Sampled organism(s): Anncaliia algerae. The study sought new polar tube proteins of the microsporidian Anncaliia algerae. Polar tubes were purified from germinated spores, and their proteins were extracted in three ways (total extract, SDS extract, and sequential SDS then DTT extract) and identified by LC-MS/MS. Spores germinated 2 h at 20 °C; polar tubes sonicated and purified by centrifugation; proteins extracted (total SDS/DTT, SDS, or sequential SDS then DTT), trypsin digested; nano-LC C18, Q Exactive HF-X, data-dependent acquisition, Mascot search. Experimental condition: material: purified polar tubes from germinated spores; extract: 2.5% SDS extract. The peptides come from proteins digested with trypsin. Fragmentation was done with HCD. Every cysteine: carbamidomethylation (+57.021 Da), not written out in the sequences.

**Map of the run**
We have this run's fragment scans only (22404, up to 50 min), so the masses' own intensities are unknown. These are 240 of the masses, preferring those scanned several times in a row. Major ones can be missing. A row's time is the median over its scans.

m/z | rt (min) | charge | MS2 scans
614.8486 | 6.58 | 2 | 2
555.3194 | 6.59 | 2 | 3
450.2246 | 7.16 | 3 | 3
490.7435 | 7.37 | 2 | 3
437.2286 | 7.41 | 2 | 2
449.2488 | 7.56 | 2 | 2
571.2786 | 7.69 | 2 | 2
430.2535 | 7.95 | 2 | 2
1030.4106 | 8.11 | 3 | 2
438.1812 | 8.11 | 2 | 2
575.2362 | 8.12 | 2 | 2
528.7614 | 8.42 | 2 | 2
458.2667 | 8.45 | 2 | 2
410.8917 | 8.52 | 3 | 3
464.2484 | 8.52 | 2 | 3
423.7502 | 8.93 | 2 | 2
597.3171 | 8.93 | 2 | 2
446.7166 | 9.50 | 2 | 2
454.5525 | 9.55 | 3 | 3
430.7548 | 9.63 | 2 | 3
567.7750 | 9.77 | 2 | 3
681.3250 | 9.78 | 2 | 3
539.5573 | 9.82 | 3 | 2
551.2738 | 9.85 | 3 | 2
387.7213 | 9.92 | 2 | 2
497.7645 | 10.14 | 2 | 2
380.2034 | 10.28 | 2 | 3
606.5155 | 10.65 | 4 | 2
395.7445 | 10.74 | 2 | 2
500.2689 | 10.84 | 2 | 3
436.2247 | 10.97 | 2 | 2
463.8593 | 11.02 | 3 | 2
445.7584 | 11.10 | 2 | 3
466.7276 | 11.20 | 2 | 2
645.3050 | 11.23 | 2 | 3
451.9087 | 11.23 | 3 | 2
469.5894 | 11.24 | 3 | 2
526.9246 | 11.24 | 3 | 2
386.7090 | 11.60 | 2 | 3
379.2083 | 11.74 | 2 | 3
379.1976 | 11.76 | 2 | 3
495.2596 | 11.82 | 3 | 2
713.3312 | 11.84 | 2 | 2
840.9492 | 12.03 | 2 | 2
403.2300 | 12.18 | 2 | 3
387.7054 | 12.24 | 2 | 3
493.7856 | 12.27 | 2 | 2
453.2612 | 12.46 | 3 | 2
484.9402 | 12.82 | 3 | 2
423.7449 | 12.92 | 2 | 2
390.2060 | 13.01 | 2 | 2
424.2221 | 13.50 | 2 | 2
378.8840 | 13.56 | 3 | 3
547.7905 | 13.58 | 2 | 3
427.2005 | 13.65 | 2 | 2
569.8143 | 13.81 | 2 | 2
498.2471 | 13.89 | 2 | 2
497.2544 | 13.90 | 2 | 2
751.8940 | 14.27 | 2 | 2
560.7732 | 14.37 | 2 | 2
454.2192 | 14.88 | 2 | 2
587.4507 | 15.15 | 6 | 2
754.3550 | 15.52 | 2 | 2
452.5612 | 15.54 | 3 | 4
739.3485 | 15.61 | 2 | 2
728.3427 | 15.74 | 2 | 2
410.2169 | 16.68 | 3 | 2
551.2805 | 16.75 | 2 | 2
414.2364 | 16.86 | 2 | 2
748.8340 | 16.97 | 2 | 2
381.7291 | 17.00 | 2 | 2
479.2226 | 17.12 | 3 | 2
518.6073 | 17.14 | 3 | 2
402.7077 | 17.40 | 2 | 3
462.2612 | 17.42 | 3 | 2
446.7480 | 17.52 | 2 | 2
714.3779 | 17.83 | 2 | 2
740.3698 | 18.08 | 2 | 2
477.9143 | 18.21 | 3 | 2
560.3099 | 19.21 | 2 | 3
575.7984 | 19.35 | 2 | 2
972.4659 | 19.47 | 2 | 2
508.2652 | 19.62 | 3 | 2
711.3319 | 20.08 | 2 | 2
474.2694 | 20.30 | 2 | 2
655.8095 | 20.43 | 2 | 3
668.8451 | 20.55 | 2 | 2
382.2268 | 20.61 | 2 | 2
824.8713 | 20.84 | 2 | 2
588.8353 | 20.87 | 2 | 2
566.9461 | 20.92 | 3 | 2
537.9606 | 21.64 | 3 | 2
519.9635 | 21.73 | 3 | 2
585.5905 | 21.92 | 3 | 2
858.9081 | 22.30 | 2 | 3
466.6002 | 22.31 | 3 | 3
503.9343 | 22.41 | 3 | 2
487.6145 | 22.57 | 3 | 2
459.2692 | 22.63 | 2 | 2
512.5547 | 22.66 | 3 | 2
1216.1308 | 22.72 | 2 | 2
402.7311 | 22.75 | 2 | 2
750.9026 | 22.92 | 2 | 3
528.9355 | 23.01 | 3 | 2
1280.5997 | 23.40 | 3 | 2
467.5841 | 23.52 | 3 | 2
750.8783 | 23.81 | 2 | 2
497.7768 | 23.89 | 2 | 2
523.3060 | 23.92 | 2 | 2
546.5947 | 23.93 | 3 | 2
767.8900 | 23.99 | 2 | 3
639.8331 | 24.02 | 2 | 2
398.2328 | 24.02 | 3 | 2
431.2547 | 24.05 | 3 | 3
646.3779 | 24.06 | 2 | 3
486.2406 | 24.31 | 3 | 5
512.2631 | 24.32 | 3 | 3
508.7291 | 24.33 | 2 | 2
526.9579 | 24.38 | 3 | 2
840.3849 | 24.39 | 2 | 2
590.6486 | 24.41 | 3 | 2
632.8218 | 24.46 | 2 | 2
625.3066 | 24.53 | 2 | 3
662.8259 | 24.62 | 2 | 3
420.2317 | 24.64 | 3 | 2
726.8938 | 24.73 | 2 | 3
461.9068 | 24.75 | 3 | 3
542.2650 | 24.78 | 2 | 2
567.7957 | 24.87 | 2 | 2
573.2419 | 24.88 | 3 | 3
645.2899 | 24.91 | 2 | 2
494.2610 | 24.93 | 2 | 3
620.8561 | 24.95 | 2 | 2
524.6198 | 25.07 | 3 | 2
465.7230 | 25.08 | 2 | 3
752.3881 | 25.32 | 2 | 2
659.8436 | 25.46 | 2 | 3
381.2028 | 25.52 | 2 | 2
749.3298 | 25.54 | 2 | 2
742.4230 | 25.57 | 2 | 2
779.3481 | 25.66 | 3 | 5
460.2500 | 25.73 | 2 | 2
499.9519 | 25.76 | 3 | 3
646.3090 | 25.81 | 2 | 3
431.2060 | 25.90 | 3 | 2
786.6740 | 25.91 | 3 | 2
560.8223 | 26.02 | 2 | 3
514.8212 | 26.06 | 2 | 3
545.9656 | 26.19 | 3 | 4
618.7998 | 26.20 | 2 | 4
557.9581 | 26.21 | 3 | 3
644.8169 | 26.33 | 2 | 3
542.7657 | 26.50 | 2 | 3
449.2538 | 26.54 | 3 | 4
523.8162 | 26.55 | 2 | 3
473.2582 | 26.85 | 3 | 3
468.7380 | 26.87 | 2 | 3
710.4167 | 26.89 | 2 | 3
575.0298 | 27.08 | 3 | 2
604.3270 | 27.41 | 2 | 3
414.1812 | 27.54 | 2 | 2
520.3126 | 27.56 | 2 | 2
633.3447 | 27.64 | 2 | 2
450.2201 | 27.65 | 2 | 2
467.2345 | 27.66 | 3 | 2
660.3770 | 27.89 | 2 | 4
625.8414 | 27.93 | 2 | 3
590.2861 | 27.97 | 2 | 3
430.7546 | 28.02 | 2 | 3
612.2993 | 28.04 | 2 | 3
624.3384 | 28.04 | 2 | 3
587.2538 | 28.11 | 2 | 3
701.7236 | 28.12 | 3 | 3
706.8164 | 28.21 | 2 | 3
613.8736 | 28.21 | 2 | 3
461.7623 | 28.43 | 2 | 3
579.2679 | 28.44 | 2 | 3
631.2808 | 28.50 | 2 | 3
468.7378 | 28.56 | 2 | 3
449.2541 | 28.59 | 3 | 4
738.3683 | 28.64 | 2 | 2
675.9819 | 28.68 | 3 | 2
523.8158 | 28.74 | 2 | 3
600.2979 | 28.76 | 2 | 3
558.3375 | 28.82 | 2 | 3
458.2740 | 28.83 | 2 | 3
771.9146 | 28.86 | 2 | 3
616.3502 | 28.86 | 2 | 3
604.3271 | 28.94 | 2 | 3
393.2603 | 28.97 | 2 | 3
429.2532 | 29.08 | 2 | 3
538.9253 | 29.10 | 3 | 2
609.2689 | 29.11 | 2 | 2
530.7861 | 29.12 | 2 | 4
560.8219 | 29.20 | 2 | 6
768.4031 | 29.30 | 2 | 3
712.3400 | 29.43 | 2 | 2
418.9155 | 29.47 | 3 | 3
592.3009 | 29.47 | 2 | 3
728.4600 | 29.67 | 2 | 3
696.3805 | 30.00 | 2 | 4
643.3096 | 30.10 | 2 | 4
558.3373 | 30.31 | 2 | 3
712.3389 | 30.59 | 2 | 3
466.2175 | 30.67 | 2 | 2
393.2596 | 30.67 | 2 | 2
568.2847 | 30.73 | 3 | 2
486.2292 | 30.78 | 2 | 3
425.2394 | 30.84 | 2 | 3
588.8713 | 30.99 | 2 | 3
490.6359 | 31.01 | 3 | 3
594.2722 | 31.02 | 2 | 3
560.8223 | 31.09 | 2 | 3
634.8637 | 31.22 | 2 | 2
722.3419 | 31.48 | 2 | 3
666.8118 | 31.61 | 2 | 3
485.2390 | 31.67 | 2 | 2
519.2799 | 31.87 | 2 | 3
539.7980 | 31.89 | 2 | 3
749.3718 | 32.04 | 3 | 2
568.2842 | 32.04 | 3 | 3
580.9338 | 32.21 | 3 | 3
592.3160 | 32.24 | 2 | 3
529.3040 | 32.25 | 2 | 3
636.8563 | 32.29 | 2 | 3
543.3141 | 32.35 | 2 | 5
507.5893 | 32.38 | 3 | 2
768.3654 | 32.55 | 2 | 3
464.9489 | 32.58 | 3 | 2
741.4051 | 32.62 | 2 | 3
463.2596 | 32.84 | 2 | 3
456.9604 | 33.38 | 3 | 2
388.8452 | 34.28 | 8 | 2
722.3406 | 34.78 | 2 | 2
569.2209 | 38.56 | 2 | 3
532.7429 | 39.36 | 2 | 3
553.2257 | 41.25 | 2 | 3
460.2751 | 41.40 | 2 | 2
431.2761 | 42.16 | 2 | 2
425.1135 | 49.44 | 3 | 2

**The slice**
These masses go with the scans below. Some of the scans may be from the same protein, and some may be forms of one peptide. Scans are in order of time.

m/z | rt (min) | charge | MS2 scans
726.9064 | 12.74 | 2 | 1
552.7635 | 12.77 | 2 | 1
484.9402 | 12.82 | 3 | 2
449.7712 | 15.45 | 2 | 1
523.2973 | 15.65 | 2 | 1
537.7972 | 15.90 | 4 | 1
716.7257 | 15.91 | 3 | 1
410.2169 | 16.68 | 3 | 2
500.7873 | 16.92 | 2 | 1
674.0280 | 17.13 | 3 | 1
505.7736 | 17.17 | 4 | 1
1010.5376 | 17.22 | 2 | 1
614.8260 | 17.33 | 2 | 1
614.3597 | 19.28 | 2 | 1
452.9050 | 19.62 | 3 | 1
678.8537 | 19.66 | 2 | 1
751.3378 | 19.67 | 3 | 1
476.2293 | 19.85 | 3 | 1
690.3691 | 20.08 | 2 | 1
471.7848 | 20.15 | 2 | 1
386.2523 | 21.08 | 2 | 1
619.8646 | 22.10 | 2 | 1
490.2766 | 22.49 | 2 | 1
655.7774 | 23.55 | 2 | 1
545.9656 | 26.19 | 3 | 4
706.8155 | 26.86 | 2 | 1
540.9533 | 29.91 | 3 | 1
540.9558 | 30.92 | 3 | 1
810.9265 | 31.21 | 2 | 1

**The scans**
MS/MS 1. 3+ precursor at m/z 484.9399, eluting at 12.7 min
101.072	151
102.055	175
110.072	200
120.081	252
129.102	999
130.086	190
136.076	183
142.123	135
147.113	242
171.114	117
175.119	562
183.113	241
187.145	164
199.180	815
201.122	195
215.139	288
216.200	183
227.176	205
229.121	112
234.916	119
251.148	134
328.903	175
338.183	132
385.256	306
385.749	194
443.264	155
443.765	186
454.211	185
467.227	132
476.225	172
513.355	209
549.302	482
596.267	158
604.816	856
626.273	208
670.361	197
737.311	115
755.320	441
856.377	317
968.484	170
Labelled peaks:
175.119  y1
385.256  y3
513.355  y4
385.749  y6^2
443.264  y7^2
549.302  y9^2
670.361  y11^2
227.176  b2
604.816  y10-H2O^2
199.180  a2
102.055  Imm-E
Assignment: IIEPDDKEKPLR
How sure: confident, 99%
From: Uncharacterized protein (H312_01970, A0A059F044)

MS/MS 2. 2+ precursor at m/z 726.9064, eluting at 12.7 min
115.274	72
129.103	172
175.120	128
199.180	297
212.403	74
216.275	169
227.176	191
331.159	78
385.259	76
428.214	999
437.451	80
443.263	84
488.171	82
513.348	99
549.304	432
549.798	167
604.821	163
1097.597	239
Same neutral mass as scan 1, at another charge and at about the same time. The peaks in common include that scan's b2, y1, y3, y4, y7^2 and y9^2.
Labelled peaks:
175.120  y1
385.259  y3
513.348  y4
443.263  y7^2
1097.597  y9
549.304  y9^2
227.176  b2
604.821  y10-H2O^2
199.180  a2
Assignment: IIEPDDKEKPLR
How sure: confident, 99%
From: Uncharacterized protein (H312_01970, A0A059F044)

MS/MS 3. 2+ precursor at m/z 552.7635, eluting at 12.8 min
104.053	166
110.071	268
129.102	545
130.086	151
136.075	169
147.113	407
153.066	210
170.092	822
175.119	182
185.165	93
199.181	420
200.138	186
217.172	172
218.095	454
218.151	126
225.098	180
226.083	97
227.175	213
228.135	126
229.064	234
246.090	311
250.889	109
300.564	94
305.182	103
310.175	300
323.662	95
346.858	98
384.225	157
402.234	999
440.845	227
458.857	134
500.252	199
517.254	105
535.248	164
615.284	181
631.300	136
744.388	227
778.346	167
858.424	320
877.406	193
Labelled peaks:
147.113  y1
218.151  y2
305.182  y3
402.234  y4
517.254  y5
631.300  y6
744.388  y7
858.424  y8
246.090  b2
129.102  y1-H2O
130.086  y1-NH3
200.138  y2-H2O
384.225  y4-H2O
229.064  b2-NH3
218.095  a2
228.135  int NL
104.053  Imm-M
Assignment: NMNLNDPSAK as its M+1 isotope
How sure: confident, 99%
From: T-complex protein 1, alpha subunit (H312_01621, A0A059F1W6)

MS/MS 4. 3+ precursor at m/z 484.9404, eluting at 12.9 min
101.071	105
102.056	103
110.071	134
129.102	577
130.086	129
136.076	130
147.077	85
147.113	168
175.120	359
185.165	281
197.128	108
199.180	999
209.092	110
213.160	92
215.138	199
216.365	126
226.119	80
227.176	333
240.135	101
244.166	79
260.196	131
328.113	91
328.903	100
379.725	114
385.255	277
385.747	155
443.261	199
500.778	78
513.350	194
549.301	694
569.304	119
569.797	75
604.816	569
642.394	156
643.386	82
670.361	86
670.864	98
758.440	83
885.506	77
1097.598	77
The same neutral mass as scan 2, at another charge and at about the same time. Recurring here: scan 2's b2, y1, y3, y4, y7^2, y9 and y9^2.
Labelled peaks:
175.120  y1
385.255  y3
513.350  y4
642.394  y5
385.747  y6^2
885.506  y7
443.261  y7^2
500.778  y8^2
1097.598  y9
549.301  y9^2
670.361  y11^2
227.176  b2
604.816  y10-H2O^2
199.180  a2
328.113  int PDD
102.056  Imm-E
670.864  y11^2 M+1
Assignment: IIEPDDKEKPLR
How sure: confident, 99%
From: Uncharacterized protein (H312_01970, A0A059F044)

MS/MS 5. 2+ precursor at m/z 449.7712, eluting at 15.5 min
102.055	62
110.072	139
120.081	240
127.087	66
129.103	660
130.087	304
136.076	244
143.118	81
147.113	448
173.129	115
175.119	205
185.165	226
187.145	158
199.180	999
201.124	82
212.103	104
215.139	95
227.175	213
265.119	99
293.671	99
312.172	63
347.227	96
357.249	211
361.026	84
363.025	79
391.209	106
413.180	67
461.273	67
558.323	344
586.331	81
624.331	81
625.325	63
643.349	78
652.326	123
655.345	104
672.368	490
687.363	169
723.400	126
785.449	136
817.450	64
Labelled peaks:
147.113  y1
347.227  y3
461.273  y4
558.323  y5
672.368  y6
785.449  y7
227.175  b2
129.103  y1-H2O
130.087  y1-NH3
655.345  y6-NH3
199.180  a2
173.129  int SI-CO
201.124  int SI
212.103  int NP
413.180  int NPNS
Assignment: LINPNSIK
How sure: confident, 98%
From: Uncharacterized protein (H312_01970, A0A059F044)

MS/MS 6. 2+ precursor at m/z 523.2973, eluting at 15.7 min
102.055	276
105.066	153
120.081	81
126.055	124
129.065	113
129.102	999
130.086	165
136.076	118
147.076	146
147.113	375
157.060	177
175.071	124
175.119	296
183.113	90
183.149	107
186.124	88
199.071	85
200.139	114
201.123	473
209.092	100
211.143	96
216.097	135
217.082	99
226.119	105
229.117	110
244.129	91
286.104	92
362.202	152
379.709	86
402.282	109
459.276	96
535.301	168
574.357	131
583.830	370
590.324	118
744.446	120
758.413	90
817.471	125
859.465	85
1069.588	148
Labelled peaks:
147.113  y1
362.202  y3
574.357  y5
817.471  y7
229.117  b2
129.102  y1-H2O
130.086  y1-NH3
201.123  a2
Assignment: DLDKVISQK
How sure: likely, 75%
Also possible: something else (unlikely, 25%)
From: tryptophan--tRNA ligase (H312_00780, A0A059F3F9), if the peptide is right

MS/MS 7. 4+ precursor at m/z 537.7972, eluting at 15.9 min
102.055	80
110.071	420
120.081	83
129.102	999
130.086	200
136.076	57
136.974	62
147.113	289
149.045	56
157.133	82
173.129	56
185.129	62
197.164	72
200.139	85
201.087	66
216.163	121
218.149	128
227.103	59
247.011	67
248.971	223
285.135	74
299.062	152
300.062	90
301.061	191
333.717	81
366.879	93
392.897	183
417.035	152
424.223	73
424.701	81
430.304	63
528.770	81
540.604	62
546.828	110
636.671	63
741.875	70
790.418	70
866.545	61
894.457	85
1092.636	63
Labelled peaks:
147.113  y1
218.149  y2
430.304  y4
333.717  y6^2
866.545  y8
1092.636  y10
546.828  y10^2
528.770  b9^2
741.875  b13^2
540.604  b14^3
129.102  y1-H2O
130.086  y1-NH3
200.139  y2-H2O
102.055  Imm-E
110.071  Imm-H
Assignment: KIAEENEKNPESIHVIVAK
How sure: probable, 90%
From: Large ribosomal subunit protein uL15/eL18 domain-containing protein (H312_03541, A0A059EWK5)

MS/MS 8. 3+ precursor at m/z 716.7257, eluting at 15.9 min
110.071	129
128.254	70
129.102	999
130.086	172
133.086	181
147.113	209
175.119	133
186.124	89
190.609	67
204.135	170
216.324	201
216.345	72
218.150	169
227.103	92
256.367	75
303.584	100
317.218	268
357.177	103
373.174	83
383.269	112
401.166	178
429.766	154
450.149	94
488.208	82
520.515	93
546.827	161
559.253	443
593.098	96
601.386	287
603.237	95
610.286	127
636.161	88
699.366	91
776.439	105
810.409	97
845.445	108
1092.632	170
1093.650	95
Same neutral mass as scan 7, at another charge and at about the same time. Recurring here: that scan's y1, y2, y10 and y10^2.
Labelled peaks:
147.113  y1
218.150  y2
317.218  y3
1092.632  y10
546.827  y10^2
810.409  b14^2
129.102  y1-H2O
130.086  y1-NH3
845.445  y15-NH3^2
110.071  Imm-H
Assignment: KIAEENEKNPESIHVIVAK
How sure: probable, 90%
From: Large ribosomal subunit protein uL15/eL18 domain-containing protein (H312_03541, A0A059EWK5)

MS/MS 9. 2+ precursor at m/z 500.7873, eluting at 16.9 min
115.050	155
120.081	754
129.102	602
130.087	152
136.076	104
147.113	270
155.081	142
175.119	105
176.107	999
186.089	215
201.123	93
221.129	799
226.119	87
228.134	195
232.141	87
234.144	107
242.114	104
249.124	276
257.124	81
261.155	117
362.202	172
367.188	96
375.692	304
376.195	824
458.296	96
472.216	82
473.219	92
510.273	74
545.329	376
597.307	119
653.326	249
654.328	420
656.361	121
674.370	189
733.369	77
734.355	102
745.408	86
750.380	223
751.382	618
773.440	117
Labelled peaks:
147.113  y1
234.144  y2
545.329  y5
674.370  y6
773.440  y7
115.050  b2
228.134  b3
129.102  y1-H2O
130.087  y1-NH3
656.361  y6-H2O
Assignment: GGIVEPTISK
How sure: confident, 99%
From: T-complex protein 1, alpha subunit (H312_01621, A0A059F1W6)

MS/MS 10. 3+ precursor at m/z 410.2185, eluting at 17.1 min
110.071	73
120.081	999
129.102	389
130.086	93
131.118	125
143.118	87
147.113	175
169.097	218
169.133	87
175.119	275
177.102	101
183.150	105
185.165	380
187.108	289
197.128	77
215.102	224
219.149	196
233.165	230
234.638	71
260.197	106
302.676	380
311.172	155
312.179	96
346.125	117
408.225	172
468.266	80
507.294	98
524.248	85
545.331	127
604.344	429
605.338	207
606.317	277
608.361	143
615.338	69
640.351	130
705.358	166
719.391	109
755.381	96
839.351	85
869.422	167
Labelled peaks:
175.119  y1
312.179  y2
640.351  y5
755.381  y6
869.422  y7
219.149  a2
110.071  Imm-H
120.081  Imm-F
Assignment: VFINDSQLHR
How sure: confident, 99%
From: Uncharacterized protein (H312_01970, A0A059F044)

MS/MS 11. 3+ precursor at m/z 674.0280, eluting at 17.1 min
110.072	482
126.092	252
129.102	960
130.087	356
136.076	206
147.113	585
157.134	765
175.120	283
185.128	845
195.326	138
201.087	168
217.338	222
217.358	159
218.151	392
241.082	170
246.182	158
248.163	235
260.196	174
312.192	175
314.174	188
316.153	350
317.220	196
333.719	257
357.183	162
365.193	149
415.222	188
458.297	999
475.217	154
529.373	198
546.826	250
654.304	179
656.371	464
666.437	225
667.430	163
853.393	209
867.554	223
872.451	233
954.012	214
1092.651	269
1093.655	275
Compared with scan 8, the neutral mass is about 128.09 Da lighter. Recurring here: that scan's y1, y2, y3, y10 and y10^2.
Labelled peaks:
147.113  y1
218.151  y2
317.220  y3
529.373  y5
666.437  y6
333.719  y6^2
1092.651  y10
546.826  y10^2
954.012  y17^2
185.128  b2
314.174  b3
129.102  y1-H2O
130.087  y1-NH3
157.134  a2
201.087  int AE
110.072  Imm-H
1093.655  y10 M+1
Assignment: IAEENEKNPESIHVIVAK
How sure: confident, 99%
From: Large ribosomal subunit protein uL15/eL18 domain-containing protein (H312_03541, A0A059EWK5)

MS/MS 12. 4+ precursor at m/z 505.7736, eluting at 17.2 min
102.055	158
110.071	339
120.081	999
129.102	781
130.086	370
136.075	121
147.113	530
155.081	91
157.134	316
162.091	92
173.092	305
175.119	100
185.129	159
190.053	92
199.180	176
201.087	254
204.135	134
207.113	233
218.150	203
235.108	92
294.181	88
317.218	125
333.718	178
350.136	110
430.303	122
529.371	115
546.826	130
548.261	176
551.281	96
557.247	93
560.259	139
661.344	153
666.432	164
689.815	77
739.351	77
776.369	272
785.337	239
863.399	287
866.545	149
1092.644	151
The same neutral mass as scan 11, at another charge and at about the same time. Recurring here: that scan's y1, y2, y3, y5, y6, y6^2, y10 and y10^2.
Labelled peaks:
147.113  y1
218.150  y2
317.218  y3
430.303  y4
529.371  y5
666.432  y6
333.718  y6^2
866.545  y8
1092.644  y10
546.826  y10^2
185.129  b2
129.102  y1-H2O
130.086  y1-NH3
157.134  a2
102.055  Imm-E
110.071  Imm-H
Assignment: IAEENEKNPESIHVIVAK
How sure: confident, 99%
From: Large ribosomal subunit protein uL15/eL18 domain-containing protein (H312_03541, A0A059EWK5)

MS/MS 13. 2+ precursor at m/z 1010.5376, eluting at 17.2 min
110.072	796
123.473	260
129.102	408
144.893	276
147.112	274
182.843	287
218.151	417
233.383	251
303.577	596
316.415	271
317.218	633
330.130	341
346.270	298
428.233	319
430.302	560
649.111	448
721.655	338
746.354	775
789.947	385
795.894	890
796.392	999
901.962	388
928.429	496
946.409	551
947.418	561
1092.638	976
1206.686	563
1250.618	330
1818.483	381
Same neutral mass as scan 11, in a different charge state and at about the same time. Recurring here: scan 11's y1, y2, y3 and y10.
Labelled peaks:
147.112  y1
218.151  y2
317.218  y3
430.302  y4
1092.638  y10
1206.686  y11
928.429  b8
746.354  b13^2
795.894  b14^2
901.962  b16^2
129.102  y1-H2O
796.392  b7-H2O
330.130  int AEE
110.072  Imm-H
Assignment: IAEENEKNPESIHVIVAK
How sure: probable, 90%
From: Large ribosomal subunit protein uL15/eL18 domain-containing protein (H312_03541, A0A059EWK5)

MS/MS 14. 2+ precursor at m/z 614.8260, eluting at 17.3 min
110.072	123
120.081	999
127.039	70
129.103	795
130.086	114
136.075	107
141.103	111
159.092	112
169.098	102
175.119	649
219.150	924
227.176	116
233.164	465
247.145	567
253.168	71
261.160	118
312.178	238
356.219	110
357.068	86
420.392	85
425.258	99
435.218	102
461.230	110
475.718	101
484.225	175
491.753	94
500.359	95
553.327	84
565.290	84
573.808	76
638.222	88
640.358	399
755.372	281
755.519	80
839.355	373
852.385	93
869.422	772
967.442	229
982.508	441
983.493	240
The same neutral mass as scan 10, at another charge and at about the same time. Recurring here: that scan's y1, y2, y5, y6 and y7.
Labelled peaks:
175.119  y1
312.178  y2
425.258  y3
553.327  y4
640.358  y5
755.372  y6
869.422  y7
435.218  y7^2
982.508  y8
491.753  y8^2
565.290  y9^2
247.145  b2
852.385  y7-NH3
219.150  a2
233.164  int FI-CO
261.160  int FI
110.072  Imm-H
120.081  Imm-F
Assignment: VFINDSQLHR
How sure: confident, 99%
From: Uncharacterized protein (H312_01970, A0A059F044)

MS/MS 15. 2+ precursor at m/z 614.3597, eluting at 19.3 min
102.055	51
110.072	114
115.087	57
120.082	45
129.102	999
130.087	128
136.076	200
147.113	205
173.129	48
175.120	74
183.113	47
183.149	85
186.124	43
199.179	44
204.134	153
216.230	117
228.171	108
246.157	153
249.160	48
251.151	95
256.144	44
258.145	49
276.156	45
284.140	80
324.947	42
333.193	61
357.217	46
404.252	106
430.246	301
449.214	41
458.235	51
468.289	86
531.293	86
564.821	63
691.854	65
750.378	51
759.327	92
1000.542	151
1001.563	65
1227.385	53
Labelled peaks:
147.113  y1
333.193  y2
430.246  y3
531.293  y4
1000.542  y8
564.821  y9^2
228.171  b2
357.217  b3
129.102  y1-H2O
130.087  y1-NH3
102.055  Imm-E
Assignment: VKEQIVTPWK
How sure: confident, 98%
From: tryptophan--tRNA ligase (H312_00780, A0A059F3F9)

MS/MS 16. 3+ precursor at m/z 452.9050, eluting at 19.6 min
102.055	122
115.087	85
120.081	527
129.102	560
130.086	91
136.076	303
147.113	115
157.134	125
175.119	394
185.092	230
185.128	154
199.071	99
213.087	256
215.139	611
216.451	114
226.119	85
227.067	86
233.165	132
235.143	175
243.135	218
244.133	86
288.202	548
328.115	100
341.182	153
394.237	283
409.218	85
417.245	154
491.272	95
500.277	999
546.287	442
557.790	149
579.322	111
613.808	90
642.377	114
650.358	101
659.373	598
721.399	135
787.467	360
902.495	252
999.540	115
Labelled peaks:
175.119  y1
288.202  y2
417.245  y3
546.287  y4
659.373  y5
787.467  y6
394.237  y6^2
902.495  y7
999.540  y8
500.277  y8^2
557.790  y9^2
243.135  b2
491.272  y8-H2O^2
215.139  a2
185.092  int DP-CO
213.087  int DP
328.115  int DPD
341.182  int PDK
102.055  Imm-E
Assignment: IEDPDKLEEIR
How sure: confident, 99%
From: T-complex protein 1, alpha subunit (H312_01621, A0A059F1W6)

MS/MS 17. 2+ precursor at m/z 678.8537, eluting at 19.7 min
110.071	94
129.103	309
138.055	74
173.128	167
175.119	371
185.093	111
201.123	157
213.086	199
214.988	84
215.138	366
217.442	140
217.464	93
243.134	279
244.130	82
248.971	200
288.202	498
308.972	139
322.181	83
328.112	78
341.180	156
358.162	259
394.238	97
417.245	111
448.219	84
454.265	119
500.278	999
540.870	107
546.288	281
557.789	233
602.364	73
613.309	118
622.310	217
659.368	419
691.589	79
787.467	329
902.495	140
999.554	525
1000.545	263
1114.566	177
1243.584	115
The same neutral mass as scan 16, in a different charge state and at about the same time. Recurring here: scan 16's y4, y5, y6, y6^2, y7, y8, y8^2 and y9^2.
Labelled peaks:
175.119  y1
288.202  y2
417.245  y3
546.288  y4
659.368  y5
787.467  y6
394.238  y6^2
902.495  y7
999.554  y8
500.278  y8^2
1114.566  y9
557.789  y9^2
622.310  y10^2
243.134  b2
358.162  b3
613.309  y10-H2O^2
215.138  a2
185.093  int DP-CO
213.086  int DP
244.130  int DK
328.112  int DPD
341.180  int PDK
454.265  int PDKL
Assignment: IEDPDKLEEIR
How sure: confident, 99%
From: T-complex protein 1, alpha subunit (H312_01621, A0A059F1W6)

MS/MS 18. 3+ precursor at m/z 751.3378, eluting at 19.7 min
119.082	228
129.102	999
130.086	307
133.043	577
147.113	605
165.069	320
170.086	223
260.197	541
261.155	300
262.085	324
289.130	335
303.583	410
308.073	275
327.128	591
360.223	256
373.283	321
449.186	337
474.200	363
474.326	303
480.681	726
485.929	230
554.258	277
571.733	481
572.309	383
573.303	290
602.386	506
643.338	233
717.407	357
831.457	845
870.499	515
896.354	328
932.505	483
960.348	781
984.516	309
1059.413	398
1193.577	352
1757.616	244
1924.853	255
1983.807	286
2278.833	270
Labelled peaks:
147.113  y1
260.197  y2
373.283  y3
474.326  y4
602.386  y6
717.407  y7
831.457  y8
932.505  y9
1193.577  y11
308.073  b2
960.348  b8
480.681  b8^2
1059.413  b9
129.102  y1-H2O
130.086  y1-NH3
896.354  b8-CH4SO
571.733  b10-H2O^2
262.085  int TC
133.043  Imm-C(cam)
Assignment: M[+15.9949]CIDHTGEVTCTNDGATILK
How sure: confident, 99%
From: T-complex protein 1, alpha subunit (H312_01621, A0A059F1W6)

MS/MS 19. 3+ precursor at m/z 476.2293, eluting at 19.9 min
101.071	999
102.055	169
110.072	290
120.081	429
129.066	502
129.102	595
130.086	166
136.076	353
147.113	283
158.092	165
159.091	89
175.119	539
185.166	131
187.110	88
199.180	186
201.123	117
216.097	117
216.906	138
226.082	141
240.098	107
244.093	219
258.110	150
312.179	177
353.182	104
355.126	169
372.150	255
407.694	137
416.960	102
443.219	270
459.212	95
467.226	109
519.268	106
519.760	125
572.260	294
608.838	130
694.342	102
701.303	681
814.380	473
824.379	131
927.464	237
Labelled peaks:
175.119  y1
312.179  y2
443.219  y3
572.260  y4
701.303  y5
814.380  y6
407.694  y6^2
927.464  y7
129.066  b2
372.150  b4
158.092  y1-NH3
519.268  y8-H2O^2
519.760  y8-NH3^2
226.082  b3-NH3
355.126  b4-NH3
101.071  a2
216.097  int NE-CO
240.098  int EQ-H2O
244.093  int NE
258.110  int EQ
102.055  Imm-E
110.072  Imm-H
Assignment: GANEQLLEEMHR
How sure: confident, 99%
From: T-complex protein 1, alpha subunit (H312_01621, A0A059F1W6)

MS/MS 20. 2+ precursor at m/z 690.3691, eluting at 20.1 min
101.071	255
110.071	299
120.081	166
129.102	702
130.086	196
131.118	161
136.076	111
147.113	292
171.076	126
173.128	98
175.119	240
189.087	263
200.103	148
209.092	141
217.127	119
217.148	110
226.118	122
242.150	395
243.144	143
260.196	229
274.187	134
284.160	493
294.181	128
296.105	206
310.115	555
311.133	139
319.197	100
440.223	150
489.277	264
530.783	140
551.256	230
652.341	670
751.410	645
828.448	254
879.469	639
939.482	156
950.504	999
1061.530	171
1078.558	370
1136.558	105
Labelled peaks:
175.119  y1
274.187  y2
489.277  y4
652.341  y5
751.410  y6
879.469  y7
950.504  y8
1078.558  y9
189.087  b2
1061.530  y9-NH3
530.783  y9-H2O^2
171.076  b2-H2O
284.160  b3-H2O
200.103  int QA
242.150  int LQ
101.071  Imm-Q
136.076  Imm-Y
Assignment: TSLQAQVYSQVR
How sure: confident, 99%
From: Uncharacterized protein (H312_01970, A0A059F044)

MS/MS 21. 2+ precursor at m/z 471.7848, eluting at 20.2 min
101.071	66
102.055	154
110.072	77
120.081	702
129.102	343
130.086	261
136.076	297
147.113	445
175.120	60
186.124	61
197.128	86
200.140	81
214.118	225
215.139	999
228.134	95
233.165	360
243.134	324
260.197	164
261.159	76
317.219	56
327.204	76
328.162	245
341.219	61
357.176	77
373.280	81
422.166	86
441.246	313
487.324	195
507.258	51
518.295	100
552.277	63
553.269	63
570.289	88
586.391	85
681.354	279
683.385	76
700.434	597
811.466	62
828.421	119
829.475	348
Labelled peaks:
147.113  y1
260.197  y2
373.280  y3
487.324  y4
586.391  y5
700.434  y6
829.475  y7
243.134  b2
357.176  b3
570.289  b5
129.102  y1-H2O
130.086  y1-NH3
811.466  y7-H2O
552.277  b5-H2O
215.139  a2
186.124  int NV-CO
200.140  int NL-CO
214.118  int NV
228.134  int NL
327.204  int VNL
328.162  int NVN
341.219  int NLI
441.246  int NVNL
102.055  Imm-E
Assignment: LENVNLIK
How sure: confident, 99%
From: Large ribosomal subunit protein uL15/eL18 domain-containing protein (H312_03541, A0A059EWK5)

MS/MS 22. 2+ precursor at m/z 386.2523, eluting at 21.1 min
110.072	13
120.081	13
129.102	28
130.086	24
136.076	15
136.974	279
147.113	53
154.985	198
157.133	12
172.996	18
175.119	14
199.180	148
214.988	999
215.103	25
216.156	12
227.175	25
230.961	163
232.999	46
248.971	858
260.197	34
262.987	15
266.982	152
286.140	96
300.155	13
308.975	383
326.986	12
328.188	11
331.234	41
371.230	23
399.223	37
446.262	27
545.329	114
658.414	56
Labelled peaks:
147.113  y1
260.197  y2
331.234  y3
446.262  y4
545.329  y5
658.414  y6
227.175  b2
129.102  y1-H2O
130.086  y1-NH3
199.180  a2
Assignment: IIVDAIK
How sure: probable, 90%
From: T-complex protein 1, alpha subunit (H312_01621, A0A059F1W6)

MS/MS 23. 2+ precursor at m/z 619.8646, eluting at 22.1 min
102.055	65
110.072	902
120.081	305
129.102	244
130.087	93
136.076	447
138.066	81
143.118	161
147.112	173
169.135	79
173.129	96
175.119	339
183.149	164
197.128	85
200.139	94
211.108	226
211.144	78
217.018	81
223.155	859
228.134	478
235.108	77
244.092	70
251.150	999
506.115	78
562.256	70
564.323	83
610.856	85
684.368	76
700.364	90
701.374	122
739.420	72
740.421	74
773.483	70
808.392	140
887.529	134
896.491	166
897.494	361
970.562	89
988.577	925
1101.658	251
Labelled peaks:
175.119  y1
773.483  y7
887.529  y8
988.577  y9
1101.658  y10
251.150  b2
970.562  y9-H2O
223.155  a2
610.856  precursor-H2O^2
110.072  Imm-H
Assignment: HLTNSAIITLR
How sure: confident, 99%
From: Uncharacterized protein (H312_01970, A0A059F044)

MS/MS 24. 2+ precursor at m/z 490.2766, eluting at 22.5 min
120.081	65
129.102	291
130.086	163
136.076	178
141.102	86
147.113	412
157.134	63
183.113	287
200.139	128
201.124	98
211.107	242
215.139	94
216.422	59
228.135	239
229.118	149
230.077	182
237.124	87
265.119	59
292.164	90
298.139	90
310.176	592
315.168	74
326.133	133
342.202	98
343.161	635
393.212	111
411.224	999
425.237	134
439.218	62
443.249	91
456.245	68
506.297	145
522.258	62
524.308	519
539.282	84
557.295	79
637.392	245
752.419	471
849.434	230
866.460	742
Labelled peaks:
147.113  y1
310.176  y2
411.224  y3
524.308  y4
637.392  y5
752.419  y6
866.460  y7
228.135  b2
343.161  b3
456.245  b4
129.102  y1-H2O
130.086  y1-NH3
292.164  y2-H2O
393.212  y3-H2O
506.297  y4-H2O
849.434  y7-NH3
211.107  b2-NH3
326.133  b3-NH3
439.218  b4-NH3
200.139  a2
315.168  a3
201.124  int DI-CO
215.139  int LT
229.118  int DI
230.077  int ND
237.124  int TY-CO
265.119  int TY
342.202  int DIL
443.249  int DILT
136.076  Imm-Y
Assignment: INDILTYK
How sure: confident, 99%
From: Uncharacterized protein (H312_00597, A0A059F4M8)

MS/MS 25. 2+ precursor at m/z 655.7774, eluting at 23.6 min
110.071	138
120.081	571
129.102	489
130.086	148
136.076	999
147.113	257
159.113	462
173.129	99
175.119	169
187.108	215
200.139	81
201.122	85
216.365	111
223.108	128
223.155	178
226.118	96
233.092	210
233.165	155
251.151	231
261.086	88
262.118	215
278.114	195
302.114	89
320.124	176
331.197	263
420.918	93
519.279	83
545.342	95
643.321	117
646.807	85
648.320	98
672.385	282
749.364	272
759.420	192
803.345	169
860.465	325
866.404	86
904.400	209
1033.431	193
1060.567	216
Labelled peaks:
175.119  y1
643.321  y5
803.345  y6
904.400  y7
278.114  b2
261.086  b2-NH3
120.081  Imm-F
136.076  Imm-Y
Assignment: YNETCSFFSR
How sure: confident, 99%
From: Uncharacterized protein (H312_01970, A0A059F044)

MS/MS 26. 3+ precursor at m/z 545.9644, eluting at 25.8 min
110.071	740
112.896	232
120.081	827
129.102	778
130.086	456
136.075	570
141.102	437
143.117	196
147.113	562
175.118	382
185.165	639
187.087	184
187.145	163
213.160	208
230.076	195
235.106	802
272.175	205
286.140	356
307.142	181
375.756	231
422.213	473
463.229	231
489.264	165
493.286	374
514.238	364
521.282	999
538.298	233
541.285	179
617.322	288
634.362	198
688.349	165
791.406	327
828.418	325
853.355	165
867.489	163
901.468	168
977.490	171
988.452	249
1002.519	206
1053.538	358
Labelled peaks:
147.113  y1
489.264  y4
617.322  y5
901.468  y8
1002.519  y9
422.213  b4
521.282  b5
634.362  b6
129.102  y1-H2O
130.086  y1-NH3
493.286  a5
110.071  Imm-H
Assignment: HGLNVITGNIQDNIK
How sure: confident, 99%
From: T-complex protein 1, alpha subunit (H312_01621, A0A059F1W6)

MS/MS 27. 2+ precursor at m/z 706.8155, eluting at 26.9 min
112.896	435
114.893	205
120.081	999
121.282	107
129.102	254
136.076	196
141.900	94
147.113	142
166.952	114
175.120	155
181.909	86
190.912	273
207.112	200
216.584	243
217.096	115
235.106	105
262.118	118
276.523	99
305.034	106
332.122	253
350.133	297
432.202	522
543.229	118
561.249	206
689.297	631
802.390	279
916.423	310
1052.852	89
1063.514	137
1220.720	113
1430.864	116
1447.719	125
Labelled peaks:
175.120  y1
432.202  y3
561.249  y4
689.297  y5
802.390  y6
916.423  y7
1063.514  y8
235.106  b2
350.133  b3
543.229  y4-H2O
217.096  b2-H2O
332.122  b3-H2O
207.112  a2
262.118  int FN
120.081  Imm-F
Assignment: FSDFNIQEPCR
How sure: confident, 99%
From: Uncharacterized protein (H312_01970, A0A059F044)

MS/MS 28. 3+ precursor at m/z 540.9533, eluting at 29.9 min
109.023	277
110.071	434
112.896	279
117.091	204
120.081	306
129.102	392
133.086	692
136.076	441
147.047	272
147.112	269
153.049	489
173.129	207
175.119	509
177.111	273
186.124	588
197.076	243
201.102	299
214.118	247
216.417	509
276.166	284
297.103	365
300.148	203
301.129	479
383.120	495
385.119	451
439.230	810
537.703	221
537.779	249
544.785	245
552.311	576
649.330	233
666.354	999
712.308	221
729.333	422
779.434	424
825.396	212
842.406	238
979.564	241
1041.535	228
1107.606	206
Labelled peaks:
175.119  y1
276.166  y2
439.230  y3
552.311  y4
666.354  y5
779.434  y6
979.564  y8
1107.606  y9
214.118  b2
729.333  b6
842.406  b7
649.330  y5-NH3
712.308  b6-NH3
825.396  b7-NH3
186.124  a2
301.129  int YH
110.071  Imm-H
136.076  Imm-Y
Assignment: NVYHQSLINLYTR
How sure: confident, 99%
From: Large ribosomal subunit protein uL15/eL18 domain-containing protein (H312_03541, A0A059EWK5)

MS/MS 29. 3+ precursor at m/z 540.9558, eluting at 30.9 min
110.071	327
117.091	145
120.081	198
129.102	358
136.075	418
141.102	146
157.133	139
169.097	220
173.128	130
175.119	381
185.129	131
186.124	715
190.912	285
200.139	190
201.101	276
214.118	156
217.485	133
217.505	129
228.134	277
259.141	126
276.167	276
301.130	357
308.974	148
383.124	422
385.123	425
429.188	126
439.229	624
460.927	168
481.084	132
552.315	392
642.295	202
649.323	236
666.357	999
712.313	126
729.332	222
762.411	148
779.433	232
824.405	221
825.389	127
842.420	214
Same precursor as scan 28. Recurring here: that scan's b6, b7, y1, y2, y3, y4, y5 and y6.
Labelled peaks:
175.119  y1
276.167  y2
439.229  y3
552.315  y4
666.357  y5
779.433  y6
214.118  b2
642.295  b5
729.332  b6
842.420  b7
259.141  y2-NH3
649.323  y5-NH3
762.411  y6-NH3
712.313  b6-NH3
824.405  b7-H2O
825.389  b7-NH3
186.124  a2
200.139  int IN-CO
228.134  int IN
301.130  int YH
429.188  int YHQ
110.071  Imm-H
136.075  Imm-Y
Assignment: NVYHQSLINLYTR
How sure: confident, 99%
From: Large ribosomal subunit protein uL15/eL18 domain-containing protein (H312_03541, A0A059EWK5)

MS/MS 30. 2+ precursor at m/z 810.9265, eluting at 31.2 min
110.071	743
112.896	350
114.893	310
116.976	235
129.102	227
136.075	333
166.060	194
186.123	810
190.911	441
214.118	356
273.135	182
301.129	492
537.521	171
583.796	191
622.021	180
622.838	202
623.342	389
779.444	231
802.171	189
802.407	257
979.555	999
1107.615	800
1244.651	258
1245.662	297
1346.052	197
The same neutral mass as scan 28, in a different charge state. Recurring here: that scan's b2, y6, y8 and y9.
Labelled peaks:
779.444  y6
979.555  y8
1107.615  y9
622.838  y10^2
214.118  b2
186.123  a2
802.407  precursor-NH3^2
273.135  int YH-CO
301.129  int YH
110.071  Imm-H
136.075  Imm-Y
Assignment: NVYHQSLINLYTR
How sure: probable, 90%
From: Large ribosomal subunit protein uL15/eL18 domain-containing protein (H312_03541, A0A059EWK5)

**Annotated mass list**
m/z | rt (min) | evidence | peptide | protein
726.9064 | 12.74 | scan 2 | IIEPDDKEKPLR | Uncharacterized protein (A0A059F044)
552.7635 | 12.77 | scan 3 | NMNLNDPSAK as its M+1 isotope | T-complex protein 1, alpha subunit (A0A059F1W6)
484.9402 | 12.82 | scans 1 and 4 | IIEPDDKEKPLR | Uncharacterized protein (A0A059F044)
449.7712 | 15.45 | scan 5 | LINPNSIK | Uncharacterized protein (A0A059F044)
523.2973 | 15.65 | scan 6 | DLDKVISQK (uncertain) | tryptophan--tRNA ligase (A0A059F3F9), if the peptide is right
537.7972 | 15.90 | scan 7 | KIAEENEKNPESIHVIVAK | Large ribosomal subunit protein uL15/eL18 domain-containing protein (A0A059EWK5)
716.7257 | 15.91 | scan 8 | KIAEENEKNPESIHVIVAK | Large ribosomal subunit protein uL15/eL18 domain-containing protein (A0A059EWK5)
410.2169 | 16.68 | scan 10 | VFINDSQLHR | Uncharacterized protein (A0A059F044)
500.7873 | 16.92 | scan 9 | GGIVEPTISK | T-complex protein 1, alpha subunit (A0A059F1W6)
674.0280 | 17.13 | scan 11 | IAEENEKNPESIHVIVAK | Large ribosomal subunit protein uL15/eL18 domain-containing protein (A0A059EWK5)
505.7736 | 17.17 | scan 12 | IAEENEKNPESIHVIVAK | Large ribosomal subunit protein uL15/eL18 domain-containing protein (A0A059EWK5)
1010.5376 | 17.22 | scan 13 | IAEENEKNPESIHVIVAK | Large ribosomal subunit protein uL15/eL18 domain-containing protein (A0A059EWK5)
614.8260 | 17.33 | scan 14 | VFINDSQLHR | Uncharacterized protein (A0A059F044)
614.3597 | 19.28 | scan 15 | VKEQIVTPWK | tryptophan--tRNA ligase (A0A059F3F9)
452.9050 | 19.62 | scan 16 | IEDPDKLEEIR | T-complex protein 1, alpha subunit (A0A059F1W6)
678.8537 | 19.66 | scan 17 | IEDPDKLEEIR | T-complex protein 1, alpha subunit (A0A059F1W6)
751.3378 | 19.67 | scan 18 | M[+15.9949]CIDHTGEVTCTNDGATILK | T-complex protein 1, alpha subunit (A0A059F1W6)
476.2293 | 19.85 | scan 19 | GANEQLLEEMHR | T-complex protein 1, alpha subunit (A0A059F1W6)
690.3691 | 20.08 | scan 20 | TSLQAQVYSQVR | Uncharacterized protein (A0A059F044)
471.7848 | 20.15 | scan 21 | LENVNLIK | Large ribosomal subunit protein uL15/eL18 domain-containing protein (A0A059EWK5)
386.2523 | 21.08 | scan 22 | IIVDAIK | T-complex protein 1, alpha subunit (A0A059F1W6)
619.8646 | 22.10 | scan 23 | HLTNSAIITLR | Uncharacterized protein (A0A059F044)
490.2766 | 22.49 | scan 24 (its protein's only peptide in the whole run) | INDILTYK | Uncharacterized protein (A0A059F4M8) (rests on one peptide)
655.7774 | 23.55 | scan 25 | YNETCSFFSR | Uncharacterized protein (A0A059F044)
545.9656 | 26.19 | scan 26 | HGLNVITGNIQDNIK | T-complex protein 1, alpha subunit (A0A059F1W6)
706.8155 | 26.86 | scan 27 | FSDFNIQEPCR | Uncharacterized protein (A0A059F044)
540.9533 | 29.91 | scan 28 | NVYHQSLINLYTR | Large ribosomal subunit protein uL15/eL18 domain-containing protein (A0A059EWK5)
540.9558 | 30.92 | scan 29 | NVYHQSLINLYTR | Large ribosomal subunit protein uL15/eL18 domain-containing protein (A0A059EWK5)
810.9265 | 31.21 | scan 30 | NVYHQSLINLYTR | Large ribosomal subunit protein uL15/eL18 domain-containing protein (A0A059EWK5)

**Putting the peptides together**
- Scans 1, 2, 4, 5, 10, 14, 20, 23, 25 and 27: 7 peptides of Uncharacterized protein (H312_01970, A0A059F044). These scans cover residues 4-15, 98-109, 312-319, 445-455, 548-557, 784-794 and 904-913 of its 1014 residues.
- Scans 3, 9, 16, 17, 18, 19, 22 and 26: 7 peptides of T-complex protein 1, alpha subunit (H312_01621, A0A059F1W6). These scans cover residues 48-77, 175-181, 260-270, 382-393 and 485-509 of its 537 residues.
- Scans 7, 8, 11, 12, 13, 21, 28, 29 and 30: 4 peptides of Large ribosomal subunit protein uL15/eL18 domain-containing protein (H312_03541, A0A059EWK5). These scans cover residues 21-33, 64-82 and 130-137 of its 176 residues.